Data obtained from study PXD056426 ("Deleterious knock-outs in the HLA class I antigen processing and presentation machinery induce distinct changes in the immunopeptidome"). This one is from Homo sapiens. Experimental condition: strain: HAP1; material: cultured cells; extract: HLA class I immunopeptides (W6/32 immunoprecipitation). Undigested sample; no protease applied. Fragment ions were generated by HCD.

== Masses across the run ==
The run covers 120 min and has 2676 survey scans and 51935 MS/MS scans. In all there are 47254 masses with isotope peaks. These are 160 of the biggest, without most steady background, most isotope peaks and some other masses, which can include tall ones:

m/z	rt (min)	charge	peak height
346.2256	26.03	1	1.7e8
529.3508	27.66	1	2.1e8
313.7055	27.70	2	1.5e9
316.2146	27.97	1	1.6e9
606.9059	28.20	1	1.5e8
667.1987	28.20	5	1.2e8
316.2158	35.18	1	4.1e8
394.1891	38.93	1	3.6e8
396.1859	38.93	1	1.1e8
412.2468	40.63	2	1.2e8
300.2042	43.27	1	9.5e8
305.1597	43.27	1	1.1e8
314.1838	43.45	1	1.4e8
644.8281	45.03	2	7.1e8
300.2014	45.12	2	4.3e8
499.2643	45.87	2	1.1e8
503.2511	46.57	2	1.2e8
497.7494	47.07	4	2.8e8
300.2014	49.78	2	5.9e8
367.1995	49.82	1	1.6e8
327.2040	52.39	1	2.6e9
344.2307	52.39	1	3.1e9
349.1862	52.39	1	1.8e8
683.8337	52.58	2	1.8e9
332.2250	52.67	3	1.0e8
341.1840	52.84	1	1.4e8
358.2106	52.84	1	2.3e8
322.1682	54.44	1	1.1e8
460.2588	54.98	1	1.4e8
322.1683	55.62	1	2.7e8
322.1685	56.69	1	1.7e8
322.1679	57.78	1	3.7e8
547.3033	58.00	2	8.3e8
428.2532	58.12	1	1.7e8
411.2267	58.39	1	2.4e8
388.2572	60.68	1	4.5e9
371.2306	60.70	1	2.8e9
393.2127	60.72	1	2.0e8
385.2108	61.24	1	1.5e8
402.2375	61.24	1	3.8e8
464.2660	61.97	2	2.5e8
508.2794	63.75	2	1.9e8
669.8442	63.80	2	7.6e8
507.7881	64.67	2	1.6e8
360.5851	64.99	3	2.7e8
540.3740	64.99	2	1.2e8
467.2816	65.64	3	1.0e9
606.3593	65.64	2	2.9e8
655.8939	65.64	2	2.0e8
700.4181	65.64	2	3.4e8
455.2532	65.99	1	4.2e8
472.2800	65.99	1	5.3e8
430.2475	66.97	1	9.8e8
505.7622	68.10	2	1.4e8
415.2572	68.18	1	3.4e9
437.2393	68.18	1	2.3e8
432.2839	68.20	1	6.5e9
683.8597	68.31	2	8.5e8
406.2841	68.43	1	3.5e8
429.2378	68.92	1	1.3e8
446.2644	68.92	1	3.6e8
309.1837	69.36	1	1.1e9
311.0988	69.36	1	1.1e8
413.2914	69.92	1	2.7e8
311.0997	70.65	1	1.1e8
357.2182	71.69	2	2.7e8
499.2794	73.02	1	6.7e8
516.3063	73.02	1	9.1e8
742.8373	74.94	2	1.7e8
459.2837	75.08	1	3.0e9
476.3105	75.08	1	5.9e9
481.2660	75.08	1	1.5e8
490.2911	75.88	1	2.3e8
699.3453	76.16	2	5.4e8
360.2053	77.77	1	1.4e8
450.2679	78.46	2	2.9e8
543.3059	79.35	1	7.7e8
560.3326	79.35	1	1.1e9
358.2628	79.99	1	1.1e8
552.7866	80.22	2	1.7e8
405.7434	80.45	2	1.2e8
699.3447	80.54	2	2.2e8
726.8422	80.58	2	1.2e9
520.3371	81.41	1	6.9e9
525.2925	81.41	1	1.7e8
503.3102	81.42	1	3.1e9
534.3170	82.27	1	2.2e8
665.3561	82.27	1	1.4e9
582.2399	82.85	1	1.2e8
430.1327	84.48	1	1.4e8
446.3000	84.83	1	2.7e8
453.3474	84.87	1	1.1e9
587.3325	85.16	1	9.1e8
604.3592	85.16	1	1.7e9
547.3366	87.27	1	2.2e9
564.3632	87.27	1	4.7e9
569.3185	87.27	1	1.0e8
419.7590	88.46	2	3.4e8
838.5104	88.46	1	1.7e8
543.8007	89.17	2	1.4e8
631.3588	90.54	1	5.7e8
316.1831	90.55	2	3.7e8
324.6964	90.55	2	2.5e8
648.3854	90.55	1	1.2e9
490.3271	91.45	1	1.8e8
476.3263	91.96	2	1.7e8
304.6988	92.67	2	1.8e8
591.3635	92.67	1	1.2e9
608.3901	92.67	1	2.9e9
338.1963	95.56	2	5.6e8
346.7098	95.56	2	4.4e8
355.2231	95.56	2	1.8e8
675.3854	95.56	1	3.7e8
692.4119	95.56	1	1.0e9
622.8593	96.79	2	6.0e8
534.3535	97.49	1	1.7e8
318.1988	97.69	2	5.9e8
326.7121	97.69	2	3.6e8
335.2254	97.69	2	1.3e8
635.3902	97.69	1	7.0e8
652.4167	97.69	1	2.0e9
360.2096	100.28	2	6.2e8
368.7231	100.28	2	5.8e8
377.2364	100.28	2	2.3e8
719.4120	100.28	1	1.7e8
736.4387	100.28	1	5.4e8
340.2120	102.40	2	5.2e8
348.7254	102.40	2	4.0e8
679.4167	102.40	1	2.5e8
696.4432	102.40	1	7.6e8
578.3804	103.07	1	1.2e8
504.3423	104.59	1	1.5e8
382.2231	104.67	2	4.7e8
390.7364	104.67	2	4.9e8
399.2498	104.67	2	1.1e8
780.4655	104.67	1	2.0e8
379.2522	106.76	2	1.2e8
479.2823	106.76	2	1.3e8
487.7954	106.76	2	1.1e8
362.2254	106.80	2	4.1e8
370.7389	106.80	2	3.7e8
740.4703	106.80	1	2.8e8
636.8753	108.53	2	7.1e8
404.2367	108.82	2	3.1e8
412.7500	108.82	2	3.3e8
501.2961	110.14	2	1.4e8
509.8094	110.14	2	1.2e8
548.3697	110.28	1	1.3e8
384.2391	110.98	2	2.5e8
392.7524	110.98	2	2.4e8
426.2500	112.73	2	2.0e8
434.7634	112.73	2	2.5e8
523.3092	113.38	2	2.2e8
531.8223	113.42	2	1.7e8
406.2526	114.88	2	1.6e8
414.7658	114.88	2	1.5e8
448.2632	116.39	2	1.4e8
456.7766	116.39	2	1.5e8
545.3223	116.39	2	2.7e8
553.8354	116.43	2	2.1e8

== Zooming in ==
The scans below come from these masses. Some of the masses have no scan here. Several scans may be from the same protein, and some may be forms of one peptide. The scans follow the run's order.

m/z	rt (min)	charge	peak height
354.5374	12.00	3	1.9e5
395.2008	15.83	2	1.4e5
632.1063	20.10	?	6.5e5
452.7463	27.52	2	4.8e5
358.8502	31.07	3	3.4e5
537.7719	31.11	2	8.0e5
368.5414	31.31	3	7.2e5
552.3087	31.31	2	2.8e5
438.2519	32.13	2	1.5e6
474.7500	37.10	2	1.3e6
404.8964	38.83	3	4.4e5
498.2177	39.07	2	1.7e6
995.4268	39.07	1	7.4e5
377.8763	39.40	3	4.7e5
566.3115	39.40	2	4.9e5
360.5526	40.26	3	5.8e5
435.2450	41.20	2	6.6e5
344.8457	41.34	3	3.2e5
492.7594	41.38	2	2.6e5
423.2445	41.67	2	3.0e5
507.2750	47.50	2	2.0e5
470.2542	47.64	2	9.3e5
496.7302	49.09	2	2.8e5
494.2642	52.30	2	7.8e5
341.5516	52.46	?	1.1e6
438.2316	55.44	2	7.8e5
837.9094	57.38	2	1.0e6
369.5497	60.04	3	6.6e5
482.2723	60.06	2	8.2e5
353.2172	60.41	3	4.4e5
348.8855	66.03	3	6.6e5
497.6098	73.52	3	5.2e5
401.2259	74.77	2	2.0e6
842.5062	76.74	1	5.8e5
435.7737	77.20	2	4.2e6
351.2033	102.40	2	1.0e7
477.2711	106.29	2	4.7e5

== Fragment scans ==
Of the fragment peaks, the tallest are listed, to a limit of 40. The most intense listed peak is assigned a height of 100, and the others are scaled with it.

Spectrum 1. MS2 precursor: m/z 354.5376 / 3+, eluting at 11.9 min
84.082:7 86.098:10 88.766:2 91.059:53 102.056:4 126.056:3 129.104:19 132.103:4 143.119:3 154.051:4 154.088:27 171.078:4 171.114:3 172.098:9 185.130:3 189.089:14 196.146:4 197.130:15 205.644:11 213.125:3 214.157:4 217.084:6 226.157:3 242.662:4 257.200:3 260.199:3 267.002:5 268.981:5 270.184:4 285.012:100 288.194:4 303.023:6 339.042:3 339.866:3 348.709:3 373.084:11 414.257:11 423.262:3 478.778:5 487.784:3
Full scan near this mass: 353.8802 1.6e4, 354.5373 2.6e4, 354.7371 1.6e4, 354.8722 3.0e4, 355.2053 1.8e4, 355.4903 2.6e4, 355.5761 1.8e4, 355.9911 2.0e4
Ranked matches:
1. SEEEKAKKL (confidence 85%)
2. KAKVASLEES (confidence 5%)
The fragments do not clearly separate these candidates.
Protein: Zinc finger protein 385B (ZNF385B, Q569K4)
Assigned peaks under the best match: 189.09 is a2, 414.26 is y7-18^2, 86.10 is immonium L/I, 84.08 is immonium K-17, 217.08 is b2, 478.78 is y8-18^2, 102.06 is immonium E, 132.10 is y1, 423.26 is y7^2, 260.20 is y2, 487.78 is y8^2

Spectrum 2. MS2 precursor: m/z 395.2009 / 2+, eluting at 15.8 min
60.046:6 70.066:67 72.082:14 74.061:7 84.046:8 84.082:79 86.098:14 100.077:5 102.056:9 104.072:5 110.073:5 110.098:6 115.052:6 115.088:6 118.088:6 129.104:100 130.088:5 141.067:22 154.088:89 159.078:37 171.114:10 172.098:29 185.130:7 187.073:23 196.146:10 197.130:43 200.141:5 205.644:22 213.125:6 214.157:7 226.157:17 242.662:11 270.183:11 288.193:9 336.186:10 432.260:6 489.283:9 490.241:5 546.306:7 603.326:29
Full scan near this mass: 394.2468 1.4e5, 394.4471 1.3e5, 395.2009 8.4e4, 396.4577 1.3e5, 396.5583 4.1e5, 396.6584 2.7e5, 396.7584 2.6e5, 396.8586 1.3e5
Ranked matches:
1. GEGGGGSRL (confidence 99%)
Protein: SH2B adapter protein 1 (SH2B1, Q9NRF2)
Assigned peaks: 159.08 is a2, 603.33 is y7, 187.07 is b2, 86.10 is immonium L/I, 102.06 is immonium E, 489.28 is y5, 84.05 is immonium E-18, 546.31 is y6, 60.05 is immonium S, 432.26 is y4

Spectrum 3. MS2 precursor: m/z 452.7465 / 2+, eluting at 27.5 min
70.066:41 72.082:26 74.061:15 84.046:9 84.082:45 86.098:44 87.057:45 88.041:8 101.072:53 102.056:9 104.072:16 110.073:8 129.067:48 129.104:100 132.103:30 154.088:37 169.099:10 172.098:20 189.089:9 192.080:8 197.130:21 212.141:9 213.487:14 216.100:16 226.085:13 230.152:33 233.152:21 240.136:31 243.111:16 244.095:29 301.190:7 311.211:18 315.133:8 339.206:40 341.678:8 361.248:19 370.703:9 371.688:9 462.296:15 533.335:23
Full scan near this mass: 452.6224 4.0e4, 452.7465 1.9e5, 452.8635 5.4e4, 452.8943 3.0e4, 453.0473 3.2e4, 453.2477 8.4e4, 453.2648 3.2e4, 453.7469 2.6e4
Ranked matches:
1. GANEATKTL (confidence 99%)
Protein: NHP2-like protein 1 (SNU13, P55769)
Assigned peaks: 101.07 is a2, 129.07 is b2, 87.06 is immonium N, 84.08 is immonium K-17, 86.10 is immonium L/I, 132.10 is y1, 533.34 is y5, 233.15 is y2, 361.25 is y3, 243.11 is b3, 462.30 is y4, 74.06 is immonium T, 226.09 is b3-17, 84.05 is immonium E-18, 102.06 is immonium E, 315.13 is internal-ANE, 301.19 is internal-ATK

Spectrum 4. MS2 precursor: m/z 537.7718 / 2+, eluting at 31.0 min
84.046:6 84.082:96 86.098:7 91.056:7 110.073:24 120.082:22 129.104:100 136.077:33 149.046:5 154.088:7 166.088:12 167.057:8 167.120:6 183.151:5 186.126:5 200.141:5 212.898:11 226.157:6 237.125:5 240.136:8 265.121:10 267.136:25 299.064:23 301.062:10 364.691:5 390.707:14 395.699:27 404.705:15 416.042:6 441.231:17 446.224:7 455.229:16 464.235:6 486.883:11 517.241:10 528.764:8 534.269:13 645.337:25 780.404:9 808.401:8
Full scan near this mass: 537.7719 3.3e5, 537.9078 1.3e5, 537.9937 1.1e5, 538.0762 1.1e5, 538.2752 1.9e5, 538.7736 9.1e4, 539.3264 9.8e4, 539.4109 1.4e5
Ranked matches:
1. RESSGKYTF (confidence 99%)
Protein: Transmembrane emp24 domain-containing protein 2 (TMED2, Q15363)
Assigned peaks: 84.08 is immonium K-17, 136.08 is immonium Y, 395.70 is b7-18^2, 267.14 is y2, 645.34 is b6, 120.08 is immonium F, 455.23 is b8^2, 404.71 is b7^2, 166.09 is y1, 517.24 is b5, 780.40 is a7, 808.40 is b7, 528.76 is prec-18^2, 446.22 is b8-18^2, 84.05 is immonium E-18

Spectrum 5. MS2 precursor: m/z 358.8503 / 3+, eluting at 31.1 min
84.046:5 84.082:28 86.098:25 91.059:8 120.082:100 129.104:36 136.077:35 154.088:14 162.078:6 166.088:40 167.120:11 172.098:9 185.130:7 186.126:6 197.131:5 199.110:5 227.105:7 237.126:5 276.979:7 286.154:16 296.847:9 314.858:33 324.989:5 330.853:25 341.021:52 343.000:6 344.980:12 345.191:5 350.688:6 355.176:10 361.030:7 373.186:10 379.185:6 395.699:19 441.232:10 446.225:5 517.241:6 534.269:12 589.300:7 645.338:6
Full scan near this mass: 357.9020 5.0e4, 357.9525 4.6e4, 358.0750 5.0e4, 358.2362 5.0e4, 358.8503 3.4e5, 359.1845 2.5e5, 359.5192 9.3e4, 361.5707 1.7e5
The same neutral mass as scan 4, in a different charge state and at about the same time. Shared peaks include scan 4's b5, b6 and y1.
Ranked matches:
1. RESSGKYTF (confidence 99%)
Protein: Transmembrane emp24 domain-containing protein 2 (TMED2, Q15363)
Assigned peaks: 120.08 is immonium F, 166.09 is y1, 136.08 is immonium Y, 84.08 is immonium K-17, 395.70 is b7-18^2, 286.15 is b2, 355.18 is b3-18, 373.19 is b3, 517.24 is b5, 186.13 is internal-GK, 645.34 is b6, 345.19 is a3, 84.05 is immonium E-18, 446.23 is b8-18^2

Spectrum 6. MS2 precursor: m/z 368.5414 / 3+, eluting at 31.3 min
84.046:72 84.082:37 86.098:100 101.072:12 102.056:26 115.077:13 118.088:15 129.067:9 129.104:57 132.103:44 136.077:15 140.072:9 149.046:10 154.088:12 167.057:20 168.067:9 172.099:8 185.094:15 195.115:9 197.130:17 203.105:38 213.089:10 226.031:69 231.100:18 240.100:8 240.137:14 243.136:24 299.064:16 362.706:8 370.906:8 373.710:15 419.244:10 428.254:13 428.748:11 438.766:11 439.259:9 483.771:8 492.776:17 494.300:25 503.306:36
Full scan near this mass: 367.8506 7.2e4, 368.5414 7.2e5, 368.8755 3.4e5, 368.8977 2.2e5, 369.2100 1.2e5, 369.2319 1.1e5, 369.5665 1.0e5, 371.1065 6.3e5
Ranked matches:
1. TEQKEKVEL (confidence 90%)
Protein: Protein DBF4 homolog A (DBF4, Q9UBU7)
Assigned peaks: 86.10 is immonium L/I, 84.05 is immonium E-18, 132.10 is y1, 203.11 is a2, 84.08 is immonium K-17, 102.06 is immonium E, 243.14 is y2-18, 231.10 is b2, 492.78 is y8-18^2, 428.25 is y7-18^2, 101.07 is immonium Q, 428.75 is y7-17^2, 213.09 is b2-18

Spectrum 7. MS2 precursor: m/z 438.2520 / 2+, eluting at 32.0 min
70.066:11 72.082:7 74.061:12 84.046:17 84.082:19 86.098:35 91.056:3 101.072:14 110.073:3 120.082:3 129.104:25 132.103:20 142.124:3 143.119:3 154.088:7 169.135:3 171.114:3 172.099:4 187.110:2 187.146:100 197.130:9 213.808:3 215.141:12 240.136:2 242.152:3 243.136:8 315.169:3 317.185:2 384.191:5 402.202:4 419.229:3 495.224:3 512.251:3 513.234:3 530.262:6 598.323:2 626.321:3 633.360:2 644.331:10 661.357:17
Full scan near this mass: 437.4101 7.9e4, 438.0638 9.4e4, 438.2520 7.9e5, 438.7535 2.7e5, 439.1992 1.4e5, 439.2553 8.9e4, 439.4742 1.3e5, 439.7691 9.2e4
Ranked matches:
1. KEGSQLTL (confidence 75%)
2. TIKEGSQL (confidence 15%)
The fragments do not clearly separate these candidates.
Assigned peaks under the best match: 86.10 is immonium L/I, 132.10 is y1, 84.08 is immonium K-17, 84.05 is immonium E-18, 101.07 is immonium Q, 215.14 is y2-18, 74.06 is immonium T, 530.26 is b5, 384.19 is b4-18, 402.20 is b4, 513.23 is b5-17, 626.32 is b6-17, 315.17 is b3, 512.25 is b5-18, 240.14 is b2-18

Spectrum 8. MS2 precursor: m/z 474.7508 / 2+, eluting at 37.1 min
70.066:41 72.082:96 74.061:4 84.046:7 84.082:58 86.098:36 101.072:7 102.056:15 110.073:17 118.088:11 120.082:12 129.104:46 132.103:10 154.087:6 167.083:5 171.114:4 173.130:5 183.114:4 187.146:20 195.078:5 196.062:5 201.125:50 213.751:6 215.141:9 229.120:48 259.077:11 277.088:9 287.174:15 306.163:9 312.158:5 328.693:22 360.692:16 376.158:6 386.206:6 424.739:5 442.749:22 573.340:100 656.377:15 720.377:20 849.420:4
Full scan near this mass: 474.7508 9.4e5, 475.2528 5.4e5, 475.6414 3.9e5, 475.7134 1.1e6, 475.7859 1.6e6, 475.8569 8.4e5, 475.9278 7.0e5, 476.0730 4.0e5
Ranked matches:
1. VEM(+15.99)PSRTL (confidence 99%)
Protein: Regulating synaptic membrane exocytosis protein 4 (RIMS4, Q9H426)
Assigned peaks: 573.34 is y5, 72.08 is immonium V, 201.13 is a2, 229.12 is b2, 70.07 is immonium P, 86.10 is immonium L/I, 442.75 is prec-64^2, 328.69 is y6-64^2, 720.38 is y6, 360.69 is y6^2, 102.06 is immonium E, 287.17 is y5^2, 656.38 is y6-64, 259.08 is internal-EM(+15.99)-18, 132.10 is y1, 277.09 is internal-EM(+15.99), 215.14 is y2-18, 84.05 is immonium E-18, 376.16 is b3, 312.16 is b3-64, 74.06 is immonium T, 849.42 is y7

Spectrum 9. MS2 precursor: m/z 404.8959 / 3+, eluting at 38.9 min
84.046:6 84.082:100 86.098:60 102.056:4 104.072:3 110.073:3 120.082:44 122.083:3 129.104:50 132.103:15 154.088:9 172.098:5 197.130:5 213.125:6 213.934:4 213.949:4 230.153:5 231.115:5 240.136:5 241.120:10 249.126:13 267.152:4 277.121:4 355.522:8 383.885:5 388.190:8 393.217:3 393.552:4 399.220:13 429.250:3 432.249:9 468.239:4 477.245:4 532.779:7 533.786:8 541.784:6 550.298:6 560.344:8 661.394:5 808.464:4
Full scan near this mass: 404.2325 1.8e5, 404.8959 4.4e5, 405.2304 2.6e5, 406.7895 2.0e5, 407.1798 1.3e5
Ranked matches:
1. KEFFTKKGDL (confidence 99%)
Protein: SRSF protein kinase 1 (SRPK1, Q96SB4)
Assigned peaks: 84.08 is immonium K-17, 86.10 is immonium L/I, 120.08 is immonium F, 132.10 is y1, 249.13 is internal-FT, 399.22 is prec-17^3, 241.12 is b2-17, 432.25 is y4, 533.79 is y9-18^2, 388.19 is b3-17, 560.34 is y5, 532.78 is b9-17^2, 84.05 is immonium E-18, 240.14 is b2-18, 230.15 is a2, 661.39 is y6, 231.12 is internal-FT-18, 808.46 is y7, 102.06 is immonium E, 277.12 is internal-EF, 429.25 is internal-KKGD

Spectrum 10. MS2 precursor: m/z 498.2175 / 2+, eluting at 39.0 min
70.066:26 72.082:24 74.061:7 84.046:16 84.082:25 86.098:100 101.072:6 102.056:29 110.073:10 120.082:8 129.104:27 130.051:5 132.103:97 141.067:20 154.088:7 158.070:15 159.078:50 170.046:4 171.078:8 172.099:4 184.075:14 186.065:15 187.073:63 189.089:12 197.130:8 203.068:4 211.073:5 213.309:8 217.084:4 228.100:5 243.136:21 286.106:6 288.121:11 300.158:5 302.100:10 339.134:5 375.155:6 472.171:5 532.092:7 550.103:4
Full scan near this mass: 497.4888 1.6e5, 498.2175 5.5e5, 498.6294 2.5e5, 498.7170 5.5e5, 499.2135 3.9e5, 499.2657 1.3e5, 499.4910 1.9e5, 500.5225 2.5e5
Ranked matches:
1. GEDSTSTGEL (confidence 90%)
Protein: DNA replication licensing factor MCM4 (MCM4, P33991)
Assigned peaks: 86.10 is immonium L/I, 132.10 is y1, 187.07 is b2, 159.08 is a2, 102.06 is immonium E, 243.14 is y2-18, 84.05 is immonium E-18, 189.09 is internal-ST, 288.12 is internal-TGE, 302.10 is b3, 171.08 is internal-ST-18, 74.06 is immonium T, 375.16 is internal-STGE, 472.17 is b5-18, 300.16 is y3-18, 203.07 is internal-DS

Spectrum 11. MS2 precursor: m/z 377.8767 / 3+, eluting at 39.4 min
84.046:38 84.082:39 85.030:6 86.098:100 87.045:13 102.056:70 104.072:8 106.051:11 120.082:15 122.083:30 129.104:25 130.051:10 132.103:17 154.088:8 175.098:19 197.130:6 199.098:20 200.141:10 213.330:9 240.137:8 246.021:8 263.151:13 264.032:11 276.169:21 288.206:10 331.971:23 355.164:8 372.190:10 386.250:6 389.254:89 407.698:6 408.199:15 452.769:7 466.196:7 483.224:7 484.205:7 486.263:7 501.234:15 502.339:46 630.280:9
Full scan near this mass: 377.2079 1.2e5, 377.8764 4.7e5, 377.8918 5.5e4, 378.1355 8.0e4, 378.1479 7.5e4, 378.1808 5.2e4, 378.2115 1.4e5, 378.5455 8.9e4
Ranked matches:
1. KENEELTRI (confidence 99%)
Protein: Transforming acidic coiled-coil-containing protein 3 (TACC3, Q9Y6A5)
Assigned peaks: 86.10 is immonium L/I, 389.25 is y3, 102.06 is immonium E, 502.34 is y4, 84.08 is immonium K-17, 84.05 is immonium E-18, 132.10 is y1, 501.23 is b4, 288.21 is y2, 372.19 is b3, 630.28 is b5, 240.14 is b2-18, 355.16 is b3-17, 483.22 is b4-18, 484.21 is b4-17

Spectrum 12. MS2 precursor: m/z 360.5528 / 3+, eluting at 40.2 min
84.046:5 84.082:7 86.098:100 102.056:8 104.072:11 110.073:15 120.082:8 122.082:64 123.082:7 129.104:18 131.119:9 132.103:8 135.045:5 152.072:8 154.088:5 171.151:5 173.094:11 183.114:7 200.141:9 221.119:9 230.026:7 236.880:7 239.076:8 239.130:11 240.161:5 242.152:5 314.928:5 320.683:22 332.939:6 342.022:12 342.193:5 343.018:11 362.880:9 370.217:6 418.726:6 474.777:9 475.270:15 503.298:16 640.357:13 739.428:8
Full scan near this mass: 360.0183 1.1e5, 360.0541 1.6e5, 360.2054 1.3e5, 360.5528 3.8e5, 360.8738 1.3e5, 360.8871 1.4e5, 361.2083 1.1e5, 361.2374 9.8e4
Ranked matches:
1. LQVVHSRQL (confidence 99%)
Protein: Solute carrier family 38 member 10 (SLC38A10, Q9HBR0)
Assigned peaks: 86.10 is immonium L/I, 320.68 is y5^2, 503.30 is y4, 475.27 is y8-17^2, 110.07 is immonium H, 640.36 is y5, 474.78 is b8^2, 132.10 is y1, 739.43 is y6, 370.22 is y6^2, 84.05 is immonium Q-17, 242.15 is b2

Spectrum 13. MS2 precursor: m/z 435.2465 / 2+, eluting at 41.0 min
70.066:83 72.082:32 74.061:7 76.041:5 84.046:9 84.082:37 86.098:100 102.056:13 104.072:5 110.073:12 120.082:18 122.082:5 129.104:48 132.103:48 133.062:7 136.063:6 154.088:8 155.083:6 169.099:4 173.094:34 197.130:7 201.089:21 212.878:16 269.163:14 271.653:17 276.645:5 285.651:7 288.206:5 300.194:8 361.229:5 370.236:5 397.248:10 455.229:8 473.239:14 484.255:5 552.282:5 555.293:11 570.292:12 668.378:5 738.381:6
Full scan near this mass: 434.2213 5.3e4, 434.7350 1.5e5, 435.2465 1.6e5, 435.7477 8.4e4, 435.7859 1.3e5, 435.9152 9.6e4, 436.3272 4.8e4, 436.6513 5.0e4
Ranked matches:
1. KENTPPAL (confidence 90%)
Protein: Ribonucleoside-diphosphate reductase subunit M2 (RRM2, P31350)
Assigned peaks: 86.10 is immonium L/I, 70.07 is immonium P, 132.10 is y1, 84.08 is immonium K-17, 473.24 is b4, 102.06 is immonium E, 570.29 is b5, 397.25 is y4, 84.05 is immonium E-18, 455.23 is b4-18, 300.19 is y3, 285.65 is b5^2, 74.06 is immonium T, 738.38 is b7, 552.28 is b5-18, 276.65 is b5-18^2, 169.10 is internal-PA

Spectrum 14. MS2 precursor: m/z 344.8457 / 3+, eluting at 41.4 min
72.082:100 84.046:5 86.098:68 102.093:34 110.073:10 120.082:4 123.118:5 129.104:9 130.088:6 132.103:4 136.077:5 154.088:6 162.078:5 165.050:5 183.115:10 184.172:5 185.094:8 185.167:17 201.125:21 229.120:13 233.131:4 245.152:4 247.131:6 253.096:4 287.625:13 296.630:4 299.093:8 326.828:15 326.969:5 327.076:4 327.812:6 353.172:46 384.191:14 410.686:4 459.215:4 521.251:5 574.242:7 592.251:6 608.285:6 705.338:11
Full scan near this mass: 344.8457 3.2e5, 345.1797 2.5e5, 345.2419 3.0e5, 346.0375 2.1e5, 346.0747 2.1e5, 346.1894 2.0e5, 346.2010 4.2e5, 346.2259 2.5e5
Ranked matches:
1. VLDPSHHDI (confidence 99%)
Protein: Non-receptor tyrosine-protein kinase TYK2 (TYK2, P29597)
Assigned peaks: 72.08 is immonium V, 86.10 is immonium L/I, 353.17 is y6^2, 185.17 is a2, 384.19 is y3, 229.12 is y2-18, 705.34 is y6, 110.07 is immonium H, 185.09 is internal-PS, 574.24 is internal-PSHHD, 608.29 is y5, 247.13 is y2, 521.25 is y4, 253.10 is internal-HD, 132.10 is y1, 410.69 is y7^2, 459.22 is internal-PSHH

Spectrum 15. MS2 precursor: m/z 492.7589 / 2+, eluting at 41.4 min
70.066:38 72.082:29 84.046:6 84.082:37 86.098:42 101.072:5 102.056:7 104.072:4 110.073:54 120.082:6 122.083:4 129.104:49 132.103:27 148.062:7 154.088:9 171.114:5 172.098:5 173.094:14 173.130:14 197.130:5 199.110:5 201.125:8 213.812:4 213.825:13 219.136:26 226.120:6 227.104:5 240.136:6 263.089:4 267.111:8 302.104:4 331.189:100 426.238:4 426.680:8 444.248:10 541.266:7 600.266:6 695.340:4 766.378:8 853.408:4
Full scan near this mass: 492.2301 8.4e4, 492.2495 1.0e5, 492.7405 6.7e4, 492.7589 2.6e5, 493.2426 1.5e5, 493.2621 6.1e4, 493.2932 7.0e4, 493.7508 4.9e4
Ranked matches:
1. KEGPEPGASL (confidence 90%)
Protein: BLOC-3 complex member HPS1 (HPS1, Q92902)
Assigned peaks: 86.10 is immonium L/I, 70.07 is immonium P, 84.08 is immonium K-17, 132.10 is y1, 219.14 is y2, 444.25 is y5, 201.13 is y2-18, 766.38 is b8, 541.27 is b5, 102.06 is immonium E, 84.05 is immonium E-18, 226.12 is internal-PGA, 240.14 is b2-18, 695.34 is b7, 426.24 is y5-18, 853.41 is b9

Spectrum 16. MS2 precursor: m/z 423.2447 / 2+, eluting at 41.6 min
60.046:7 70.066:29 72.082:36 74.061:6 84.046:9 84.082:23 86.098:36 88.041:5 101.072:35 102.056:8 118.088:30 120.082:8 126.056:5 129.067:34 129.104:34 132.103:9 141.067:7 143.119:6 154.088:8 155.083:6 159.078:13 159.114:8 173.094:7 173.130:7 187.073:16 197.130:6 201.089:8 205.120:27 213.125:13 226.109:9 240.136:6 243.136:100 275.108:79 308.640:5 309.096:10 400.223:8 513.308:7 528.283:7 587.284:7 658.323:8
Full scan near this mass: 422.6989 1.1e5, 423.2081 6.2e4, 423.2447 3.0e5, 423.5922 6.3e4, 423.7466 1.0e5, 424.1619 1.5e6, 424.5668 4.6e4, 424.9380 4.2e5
Ranked matches:
1. GAAEKAISV (confidence 99%)
Protein: Insulin-like growth factor 2 mRNA-binding protein 1 (IGF2BP1, Q9NZI8)
Assigned peaks: 86.10 is immonium L/I, 72.08 is immonium V, 101.07 is a2, 129.07 is b2, 118.09 is y1, 205.12 is y2, 84.08 is immonium K-17, 84.05 is immonium E-18, 400.22 is internal-AAEK, 102.06 is immonium E, 60.05 is immonium S, 528.28 is b6

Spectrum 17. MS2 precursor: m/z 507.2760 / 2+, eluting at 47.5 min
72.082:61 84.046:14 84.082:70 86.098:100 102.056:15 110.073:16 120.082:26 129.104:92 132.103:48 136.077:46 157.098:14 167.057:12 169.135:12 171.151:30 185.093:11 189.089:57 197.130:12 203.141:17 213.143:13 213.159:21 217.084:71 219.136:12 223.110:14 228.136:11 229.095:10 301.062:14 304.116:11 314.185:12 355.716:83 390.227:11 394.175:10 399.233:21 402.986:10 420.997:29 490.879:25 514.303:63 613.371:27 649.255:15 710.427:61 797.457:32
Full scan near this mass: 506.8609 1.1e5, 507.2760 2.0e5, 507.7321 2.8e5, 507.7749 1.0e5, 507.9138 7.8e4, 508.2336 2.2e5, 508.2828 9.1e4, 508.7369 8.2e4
Ranked matches:
1. SESPVERPL (confidence 90%)
Protein: SRSF protein kinase 1 (SRPK1, Q96SB4)
Assigned peaks: 86.10 is immonium L/I, 355.72 is y6^2, 217.08 is b2, 514.30 is y4, 72.08 is immonium V, 710.43 is y6, 189.09 is a2, 132.10 is y1, 797.46 is y7, 613.37 is y5, 399.23 is y7^2, 102.06 is immonium E, 84.05 is immonium E-18, 157.10 is internal-SP-28, 169.14 is internal-PV-28, 197.13 is internal-PV, 390.23 is y7-18^2, 304.12 is b3, 185.09 is internal-SP

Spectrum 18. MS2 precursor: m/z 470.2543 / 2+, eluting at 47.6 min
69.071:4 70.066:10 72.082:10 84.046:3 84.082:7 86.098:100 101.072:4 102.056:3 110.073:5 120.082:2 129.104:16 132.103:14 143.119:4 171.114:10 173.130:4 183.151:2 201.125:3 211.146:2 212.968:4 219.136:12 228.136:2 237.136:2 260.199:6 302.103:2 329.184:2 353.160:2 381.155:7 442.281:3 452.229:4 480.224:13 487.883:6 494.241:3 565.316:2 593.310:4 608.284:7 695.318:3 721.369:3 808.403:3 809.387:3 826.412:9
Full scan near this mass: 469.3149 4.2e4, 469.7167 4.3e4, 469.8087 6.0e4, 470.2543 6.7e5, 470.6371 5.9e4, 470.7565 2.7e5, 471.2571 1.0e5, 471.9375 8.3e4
Ranked matches:
1. IGADHVQSL (confidence 95%)
Protein: Transcription initiation factor TFIID subunit 6 (TAF6, P49848)
Assigned peaks: 86.10 is immonium L/I, 132.10 is y1, 480.22 is internal-DHVQ, 219.14 is y2, 72.08 is immonium V, 171.11 is b2, 826.41 is y8, 381.16 is internal-GADH, 110.07 is immonium H, 593.31 is b6, 452.23 is internal-HVQS, 101.07 is immonium Q, 143.12 is a2, 494.24 is b5, 84.05 is immonium Q-17, 201.13 is y2-18, 721.37 is b7, 809.39 is y8-17, 808.40 is b8, 237.14 is internal-HV, 228.14 is internal-VQ, 329.18 is y3-18, 565.32 is y5-18

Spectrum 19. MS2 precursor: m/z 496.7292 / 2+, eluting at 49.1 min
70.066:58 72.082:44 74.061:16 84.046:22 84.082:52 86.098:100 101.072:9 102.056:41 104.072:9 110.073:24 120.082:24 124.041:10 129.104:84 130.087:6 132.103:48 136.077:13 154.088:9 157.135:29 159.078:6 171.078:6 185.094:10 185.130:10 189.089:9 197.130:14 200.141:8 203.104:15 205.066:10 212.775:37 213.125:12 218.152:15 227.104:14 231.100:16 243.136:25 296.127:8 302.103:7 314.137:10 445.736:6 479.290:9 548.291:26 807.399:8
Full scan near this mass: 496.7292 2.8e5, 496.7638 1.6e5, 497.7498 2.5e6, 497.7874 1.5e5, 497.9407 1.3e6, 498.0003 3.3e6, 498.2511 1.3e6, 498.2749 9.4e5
Ranked matches:
1. TESPESTEL (confidence 90%)
Protein: Nesprin-2 (SYNE2, Q8WXH0)
Assigned peaks: 86.10 is immonium L/I, 70.07 is immonium P, 132.10 is y1, 102.06 is immonium E, 243.14 is y2-18, 84.05 is immonium E-18, 74.06 is a1, 231.10 is b2, 203.10 is a2, 314.14 is internal-ESP, 296.13 is internal-ESP-18

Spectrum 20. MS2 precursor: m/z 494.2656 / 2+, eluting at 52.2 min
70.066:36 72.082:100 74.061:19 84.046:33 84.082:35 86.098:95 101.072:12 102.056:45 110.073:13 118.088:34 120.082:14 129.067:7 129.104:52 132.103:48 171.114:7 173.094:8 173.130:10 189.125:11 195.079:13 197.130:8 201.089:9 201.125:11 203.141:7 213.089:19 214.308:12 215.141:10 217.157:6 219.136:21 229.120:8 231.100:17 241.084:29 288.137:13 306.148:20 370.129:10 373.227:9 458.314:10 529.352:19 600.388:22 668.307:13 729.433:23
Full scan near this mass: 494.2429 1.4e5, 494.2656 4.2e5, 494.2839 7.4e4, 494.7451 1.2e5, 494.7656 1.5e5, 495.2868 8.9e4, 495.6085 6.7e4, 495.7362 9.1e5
Ranked matches:
1. EEEAARVAL (confidence 99%)
Protein: Large ribosomal subunit protein mL44 (MRPL44, Q9H9J2)
Assigned peaks: 72.08 is immonium V, 86.10 is immonium L/I, 132.10 is y1, 102.06 is a1, 84.05 is immonium E-18, 241.08 is b2-18, 729.43 is y7, 600.39 is y6, 529.35 is y5, 231.10 is a2, 668.31 is b6-18, 458.31 is y4, 370.13 is b3-18, 201.09 is internal-EA, 173.09 is internal-EA-28, 203.14 is y2, 171.11 is internal-VA

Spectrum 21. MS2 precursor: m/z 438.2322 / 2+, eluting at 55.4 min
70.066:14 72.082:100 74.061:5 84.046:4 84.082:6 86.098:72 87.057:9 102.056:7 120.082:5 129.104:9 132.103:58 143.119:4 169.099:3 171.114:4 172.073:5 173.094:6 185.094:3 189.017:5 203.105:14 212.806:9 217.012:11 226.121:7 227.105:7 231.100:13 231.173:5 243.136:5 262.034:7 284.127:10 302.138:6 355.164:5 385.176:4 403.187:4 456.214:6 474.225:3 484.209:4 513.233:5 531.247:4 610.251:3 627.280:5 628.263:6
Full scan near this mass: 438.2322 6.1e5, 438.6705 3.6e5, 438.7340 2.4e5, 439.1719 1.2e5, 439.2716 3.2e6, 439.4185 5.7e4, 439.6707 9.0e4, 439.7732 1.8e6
Ranked matches:
1. TEATAGNVL (confidence 99%)
Protein: Solute carrier family 38 member 10 (SLC38A10, Q9HBR0)
Assigned peaks: 72.08 is immonium V, 86.10 is immonium L/I, 132.10 is y1, 203.11 is a2, 231.10 is b2, 284.13 is b3-18, 87.06 is immonium N, 102.06 is immonium E, 302.14 is b3, 456.21 is b5-18, 628.26 is b7-17, 173.09 is internal-AT, 513.23 is b6-18, 74.06 is a1, 231.17 is y2, 627.28 is b7-18, 172.07 is internal-GN, 84.05 is immonium E-18, 385.18 is b4-18, 531.25 is b6, 403.19 is b4, 474.23 is b5

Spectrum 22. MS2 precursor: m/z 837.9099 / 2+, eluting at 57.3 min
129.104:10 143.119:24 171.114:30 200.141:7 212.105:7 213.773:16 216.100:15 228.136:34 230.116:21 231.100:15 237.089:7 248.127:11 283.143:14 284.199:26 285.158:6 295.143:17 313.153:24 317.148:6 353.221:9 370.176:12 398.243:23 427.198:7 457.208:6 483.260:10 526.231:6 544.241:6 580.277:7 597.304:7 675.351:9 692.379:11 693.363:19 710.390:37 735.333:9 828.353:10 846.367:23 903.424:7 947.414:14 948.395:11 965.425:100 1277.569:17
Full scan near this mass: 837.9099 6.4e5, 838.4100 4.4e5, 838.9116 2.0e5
Ranked matches:
1. GILNPSQPGQSSSSSQT (confidence 90%)
Protein: Corneodesmosin (CDSN, Q15517), a common contaminant
Assigned peaks: 965.43 is y10, 710.39 is b7, 228.14 is internal-LN, 171.11 is b2, 284.20 is b3, 313.15 is internal-PSQ, 143.12 is a2, 398.24 is b4, 230.12 is y2-18, 693.36 is b7-17, 295.14 is internal-PSQ-18, 1277.57 is y13, 231.10 is y2-17, 216.10 is internal-SQ, 947.41 is y10-18, 283.14 is internal-QPG, 370.18 is internal-SQPG, 948.40 is y10-17, 692.38 is b7-18, 248.13 is y2, 427.20 is internal-NPSQ, 212.11 is internal-NP, 200.14 is internal-LN-28, 317.15 is y3-18, 544.24 is internal-PGQSSS, 457.21 is internal-PGQSS

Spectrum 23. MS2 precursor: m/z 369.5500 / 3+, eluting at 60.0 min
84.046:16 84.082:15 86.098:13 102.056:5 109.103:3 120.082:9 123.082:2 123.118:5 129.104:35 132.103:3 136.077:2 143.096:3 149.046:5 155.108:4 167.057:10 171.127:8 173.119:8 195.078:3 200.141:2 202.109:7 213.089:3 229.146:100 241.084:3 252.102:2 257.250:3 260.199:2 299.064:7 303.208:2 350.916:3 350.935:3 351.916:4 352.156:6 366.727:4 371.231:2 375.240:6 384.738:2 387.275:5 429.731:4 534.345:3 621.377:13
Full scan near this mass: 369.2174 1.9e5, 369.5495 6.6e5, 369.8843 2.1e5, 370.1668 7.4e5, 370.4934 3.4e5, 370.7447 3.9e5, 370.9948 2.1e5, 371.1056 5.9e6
Ranked matches:
1. EEVKSFRVL (confidence 99%)
Protein: Ethanolamine kinase 1 (ETNK1, Q9HBU6)
Assigned peaks: 84.05 is immonium E-18, 84.08 is immonium K-17, 621.38 is y5, 86.10 is immonium L/I, 120.08 is immonium F, 375.24 is y6^2, 102.06 is a1, 387.28 is y3, 429.73 is b7-18^2, 366.73 is y6-17^2, 534.35 is y4, 241.08 is b2-18, 132.10 is y1

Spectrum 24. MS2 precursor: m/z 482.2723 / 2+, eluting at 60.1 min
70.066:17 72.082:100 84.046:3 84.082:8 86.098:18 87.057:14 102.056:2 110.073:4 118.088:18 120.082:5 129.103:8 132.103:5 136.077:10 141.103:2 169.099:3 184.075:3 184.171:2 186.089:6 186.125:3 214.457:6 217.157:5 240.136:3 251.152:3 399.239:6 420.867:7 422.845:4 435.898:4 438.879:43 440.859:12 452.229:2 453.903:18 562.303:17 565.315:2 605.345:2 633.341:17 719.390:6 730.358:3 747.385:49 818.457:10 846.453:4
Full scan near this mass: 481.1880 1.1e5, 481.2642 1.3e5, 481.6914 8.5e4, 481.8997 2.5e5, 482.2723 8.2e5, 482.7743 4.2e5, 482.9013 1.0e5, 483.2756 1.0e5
Ranked matches:
1. RELYANVV (confidence 99%)
Protein: E3 ubiquitin-protein ligase UHRF1 (UHRF1, Q96T88)
Assigned peaks: 72.08 is immonium V, 747.39 is b6, 86.10 is immonium L/I, 118.09 is y1, 633.34 is b5, 562.30 is b4, 87.06 is immonium N, 818.46 is a7, 136.08 is immonium Y, 186.09 is internal-AN, 399.24 is b3, 719.39 is a6, 217.16 is y2, 846.45 is b7, 84.05 is immonium E-18, 730.36 is b6-17, 605.35 is a5, 102.06 is immonium E

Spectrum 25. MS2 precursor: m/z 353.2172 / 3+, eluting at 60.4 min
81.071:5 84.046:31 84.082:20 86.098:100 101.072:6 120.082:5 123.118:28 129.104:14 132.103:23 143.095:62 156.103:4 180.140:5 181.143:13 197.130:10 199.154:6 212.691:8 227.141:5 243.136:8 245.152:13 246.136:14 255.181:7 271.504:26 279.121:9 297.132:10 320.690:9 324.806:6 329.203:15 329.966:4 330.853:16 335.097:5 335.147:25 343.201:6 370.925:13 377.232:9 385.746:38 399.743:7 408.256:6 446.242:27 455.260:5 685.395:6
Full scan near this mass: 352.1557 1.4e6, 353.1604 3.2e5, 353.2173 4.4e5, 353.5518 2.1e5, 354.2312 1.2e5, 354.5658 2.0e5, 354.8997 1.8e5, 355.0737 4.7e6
Ranked matches:
1. KEKEGILQL (confidence 90%)
Protein: Lysine-specific demethylase 5C (KDM5C, P41229) (or a close relative)
Assigned peaks: 86.10 is immonium L/I, 84.05 is immonium E-18, 132.10 is y1, 84.08 is immonium K-17, 243.14 is y2-17, 399.74 is b7^2, 101.07 is immonium Q, 343.20 is b6^2, 685.40 is b6, 455.26 is b8-17^2

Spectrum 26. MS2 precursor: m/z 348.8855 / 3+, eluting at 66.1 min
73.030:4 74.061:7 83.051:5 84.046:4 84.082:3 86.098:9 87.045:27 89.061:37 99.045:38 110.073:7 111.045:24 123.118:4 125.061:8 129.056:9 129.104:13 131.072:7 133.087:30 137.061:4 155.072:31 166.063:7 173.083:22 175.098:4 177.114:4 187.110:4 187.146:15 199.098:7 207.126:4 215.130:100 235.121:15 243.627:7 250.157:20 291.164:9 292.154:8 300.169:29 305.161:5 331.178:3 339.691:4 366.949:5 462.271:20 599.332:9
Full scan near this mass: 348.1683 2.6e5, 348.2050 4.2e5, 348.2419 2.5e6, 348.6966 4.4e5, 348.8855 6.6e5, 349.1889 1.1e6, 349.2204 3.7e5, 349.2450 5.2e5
Ranked matches:
1. TIDVKELKV (confidence 50%)
2. TLVDKDLLK (confidence 10%)
3. KKAAPRAFGV (confidence 10%)
The fragments do not clearly separate these candidates.
Protein: Centrin-2 (CETN2, P41208), if the peptide is right
Assigned peaks under the best match: 187.15 is a2, 86.10 is immonium L/I, 74.06 is a1, 84.05 is immonium E-18, 84.08 is immonium K-17

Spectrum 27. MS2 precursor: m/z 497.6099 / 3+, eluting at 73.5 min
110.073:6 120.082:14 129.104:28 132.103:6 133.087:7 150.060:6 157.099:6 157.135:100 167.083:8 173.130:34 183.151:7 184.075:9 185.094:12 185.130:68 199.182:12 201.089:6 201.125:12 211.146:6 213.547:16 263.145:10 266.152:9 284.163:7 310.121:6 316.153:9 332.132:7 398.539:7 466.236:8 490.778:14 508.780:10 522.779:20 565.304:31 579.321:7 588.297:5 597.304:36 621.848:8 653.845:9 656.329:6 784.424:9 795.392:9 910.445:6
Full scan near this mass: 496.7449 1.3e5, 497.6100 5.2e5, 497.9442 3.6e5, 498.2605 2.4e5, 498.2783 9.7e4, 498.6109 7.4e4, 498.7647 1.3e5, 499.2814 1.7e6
Ranked matches:
1. ALLPSVKEDKM(+15.99)LM (confidence 90%)
Protein: Exostosin-like 2 (EXTL2, Q9UBQ6)
Assigned peaks: 157.14 is a2, 185.13 is b2, 597.30 is y10^2, 565.30 is y10-64^2, 185.09 is internal-PS, 263.15 is y2, 266.15 is internal-PSV-18, 653.85 is y11^2, 167.08 is internal-PS-18, 621.85 is y11-64^2, 183.15 is internal-LP-28, 398.54 is y10^3, 284.16 is internal-PSV, 150.06 is y1, 910.45 is y7, 157.10 is internal-PS-28, 211.15 is internal-LP, 656.33 is internal-PSVKED, 588.30 is y10-18^2

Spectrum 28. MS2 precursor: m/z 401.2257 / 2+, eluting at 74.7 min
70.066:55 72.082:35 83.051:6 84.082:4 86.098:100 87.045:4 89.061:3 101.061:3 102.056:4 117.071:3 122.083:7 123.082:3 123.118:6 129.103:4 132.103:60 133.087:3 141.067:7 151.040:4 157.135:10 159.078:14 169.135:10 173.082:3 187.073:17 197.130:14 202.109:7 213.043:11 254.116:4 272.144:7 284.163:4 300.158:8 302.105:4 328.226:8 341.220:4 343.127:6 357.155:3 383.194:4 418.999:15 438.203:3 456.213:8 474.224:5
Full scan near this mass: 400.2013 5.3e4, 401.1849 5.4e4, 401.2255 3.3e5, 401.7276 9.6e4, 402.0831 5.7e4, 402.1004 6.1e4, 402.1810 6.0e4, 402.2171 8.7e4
Ranked matches: no peptide assigned

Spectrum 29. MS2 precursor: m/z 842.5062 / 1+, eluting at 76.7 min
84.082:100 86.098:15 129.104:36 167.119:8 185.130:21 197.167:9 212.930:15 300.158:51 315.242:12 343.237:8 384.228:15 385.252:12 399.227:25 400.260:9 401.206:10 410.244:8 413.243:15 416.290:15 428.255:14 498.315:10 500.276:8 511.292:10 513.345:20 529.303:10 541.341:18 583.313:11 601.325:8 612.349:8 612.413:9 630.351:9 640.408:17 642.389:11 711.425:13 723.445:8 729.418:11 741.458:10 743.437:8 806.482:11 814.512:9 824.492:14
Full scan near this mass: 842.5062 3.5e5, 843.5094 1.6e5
Ranked matches:
1. IVTGGISPV (confidence 98%)
Protein: Lipopolysaccharide-responsive and beige-like anchor protein (LRBA, P50851)
Assigned peaks: 513.35 is a6, 541.34 is b6, 86.10 is immonium L/I, 428.26 is b5, 824.49 is prec-18, 729.42 is y8, 511.29 is y6-18, 529.30 is y6, 630.35 is y7, 410.24 is b5-18
Probably co-isolated: VITEGVKP, charge 1, m/z 842.50; its peaks: 343.24 is y3, 400.26 is y4, 500.28 is b5, 743.44 is y7

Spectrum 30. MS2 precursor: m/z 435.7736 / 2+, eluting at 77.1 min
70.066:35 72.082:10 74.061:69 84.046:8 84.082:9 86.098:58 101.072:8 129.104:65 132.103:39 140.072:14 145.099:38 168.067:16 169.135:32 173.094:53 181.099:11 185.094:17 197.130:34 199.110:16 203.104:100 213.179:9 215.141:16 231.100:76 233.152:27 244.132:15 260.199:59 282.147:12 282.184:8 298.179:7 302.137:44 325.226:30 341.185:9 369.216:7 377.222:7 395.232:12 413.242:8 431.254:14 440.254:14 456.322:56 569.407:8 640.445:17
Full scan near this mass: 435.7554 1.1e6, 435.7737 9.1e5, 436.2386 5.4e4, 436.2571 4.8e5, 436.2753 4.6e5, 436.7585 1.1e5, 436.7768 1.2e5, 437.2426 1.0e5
Ranked matches:
1. TEALPVKL (confidence 99%)
Protein: Ribonucleoside-diphosphate reductase subunit M2 (RRM2, P31350)
Assigned peaks: 203.10 is a2, 231.10 is b2, 74.06 is a1, 260.20 is y2, 86.10 is immonium L/I, 456.32 is y4, 302.14 is b3, 132.10 is y1, 70.07 is immonium P, 197.13 is internal-PV, 169.14 is internal-PV-28, 325.23 is internal-PVK, 640.45 is y6, 72.08 is immonium V, 84.08 is immonium K-17, 84.05 is immonium E-18, 282.18 is internal-ALP, 569.41 is y5

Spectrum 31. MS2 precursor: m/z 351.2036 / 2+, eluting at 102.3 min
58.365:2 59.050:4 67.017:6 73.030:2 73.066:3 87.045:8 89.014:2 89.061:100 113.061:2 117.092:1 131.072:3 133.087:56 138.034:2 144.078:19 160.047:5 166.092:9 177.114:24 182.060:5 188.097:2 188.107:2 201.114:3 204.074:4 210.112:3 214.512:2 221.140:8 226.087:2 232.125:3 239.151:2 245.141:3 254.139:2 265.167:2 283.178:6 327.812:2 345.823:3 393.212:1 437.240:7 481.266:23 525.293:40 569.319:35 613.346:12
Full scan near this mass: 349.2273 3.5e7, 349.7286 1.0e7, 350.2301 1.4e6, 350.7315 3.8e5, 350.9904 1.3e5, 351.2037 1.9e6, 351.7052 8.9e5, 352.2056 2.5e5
Ranked matches: unassigned

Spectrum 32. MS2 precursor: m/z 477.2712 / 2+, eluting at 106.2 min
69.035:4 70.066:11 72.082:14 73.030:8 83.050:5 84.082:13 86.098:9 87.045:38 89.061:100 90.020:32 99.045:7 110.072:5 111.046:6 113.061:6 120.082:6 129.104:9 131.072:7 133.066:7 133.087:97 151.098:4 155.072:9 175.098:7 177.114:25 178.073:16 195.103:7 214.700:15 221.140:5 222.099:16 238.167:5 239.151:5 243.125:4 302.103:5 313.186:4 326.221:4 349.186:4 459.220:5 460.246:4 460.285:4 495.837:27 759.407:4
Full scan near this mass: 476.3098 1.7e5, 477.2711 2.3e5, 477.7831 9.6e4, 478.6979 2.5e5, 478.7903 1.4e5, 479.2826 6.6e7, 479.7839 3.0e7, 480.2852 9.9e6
Ranked matches: not identified

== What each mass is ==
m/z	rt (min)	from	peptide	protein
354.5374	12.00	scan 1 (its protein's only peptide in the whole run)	SEEEKAKKL	ZNF385B (rests on one peptide)
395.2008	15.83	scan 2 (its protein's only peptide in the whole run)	GEGGGGSRL	SH2B1 (rests on one peptide)
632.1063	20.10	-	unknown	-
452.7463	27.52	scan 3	GANEATKTL	SNU13
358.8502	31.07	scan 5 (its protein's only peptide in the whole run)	RESSGKYTF	TMED2 (rests on one peptide)
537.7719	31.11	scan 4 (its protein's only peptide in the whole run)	RESSGKYTF	TMED2 (rests on one peptide)
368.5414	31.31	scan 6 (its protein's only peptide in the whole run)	TEQKEKVEL	DBF4 (rests on one peptide)
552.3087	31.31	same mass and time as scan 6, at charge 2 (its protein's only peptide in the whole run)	TEQKEKVEL	DBF4 (rests on one peptide)
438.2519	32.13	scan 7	KEGSQLTL (uncertain)	-
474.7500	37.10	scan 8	VEM(+15.99)PSRTL	RIMS4
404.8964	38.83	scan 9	KEFFTKKGDL	SRPK1
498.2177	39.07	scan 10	GEDSTSTGEL	MCM4
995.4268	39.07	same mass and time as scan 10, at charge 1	GEDSTSTGEL	MCM4
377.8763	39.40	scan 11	KENEELTRI	TACC3
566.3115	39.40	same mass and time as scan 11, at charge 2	KENEELTRI	TACC3
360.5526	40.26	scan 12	LQVVHSRQL	SLC38A10
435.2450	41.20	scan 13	KENTPPAL	RRM2
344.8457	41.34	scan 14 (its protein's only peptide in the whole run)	VLDPSHHDI	TYK2 (rests on one peptide)
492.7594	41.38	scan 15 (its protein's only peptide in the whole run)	KEGPEPGASL	HPS1 (rests on one peptide)
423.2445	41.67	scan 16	GAAEKAISV	IGF2BP1
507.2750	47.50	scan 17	SESPVERPL	SRPK1
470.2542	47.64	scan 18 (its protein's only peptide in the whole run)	IGADHVQSL	TAF6 (rests on one peptide)
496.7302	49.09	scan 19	TESPESTEL	SYNE2
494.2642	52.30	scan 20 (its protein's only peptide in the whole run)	EEEAARVAL	MRPL44 (rests on one peptide)
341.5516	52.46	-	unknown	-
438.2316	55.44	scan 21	TEATAGNVL	SLC38A10
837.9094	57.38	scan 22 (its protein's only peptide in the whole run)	GILNPSQPGQSSSSSQT	CDSN, a contaminant (rests on one peptide)
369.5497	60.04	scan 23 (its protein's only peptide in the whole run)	EEVKSFRVL	ETNK1 (rests on one peptide)
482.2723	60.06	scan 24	RELYANVV	UHRF1
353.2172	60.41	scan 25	KEKEGILQL	KDM5C (or a close relative)
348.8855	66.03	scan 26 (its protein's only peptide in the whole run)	TIDVKELKV (only a guess)	CETN2, if the peptide is right (rests on one peptide)
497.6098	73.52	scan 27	ALLPSVKEDKM(+15.99)LM	EXTL2
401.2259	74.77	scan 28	unknown	-
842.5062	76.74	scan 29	IVTGGISPV	LRBA
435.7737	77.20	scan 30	TEALPVKL	RRM2
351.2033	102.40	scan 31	unknown	-
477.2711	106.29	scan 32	unknown	-

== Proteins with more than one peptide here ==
- Scans 9 and 17: 2 peptides of SRSF protein kinase 1 (SRPK1, Q96SB4). These scans cover residues 309-317 and 588-597 of its 655 residues.
- Scans 12 and 21: 2 peptides of Solute carrier family 38 member 10 (SLC38A10, Q9HBR0). These scans cover residues 253-261 and 1101-1109 of its 1119 residues.
- Scans 13 and 30: 2 peptides of Ribonucleoside-diphosphate reductase subunit M2 (RRM2, P31350). These scans cover residues 30-37 and 305-312 of its 389 residues.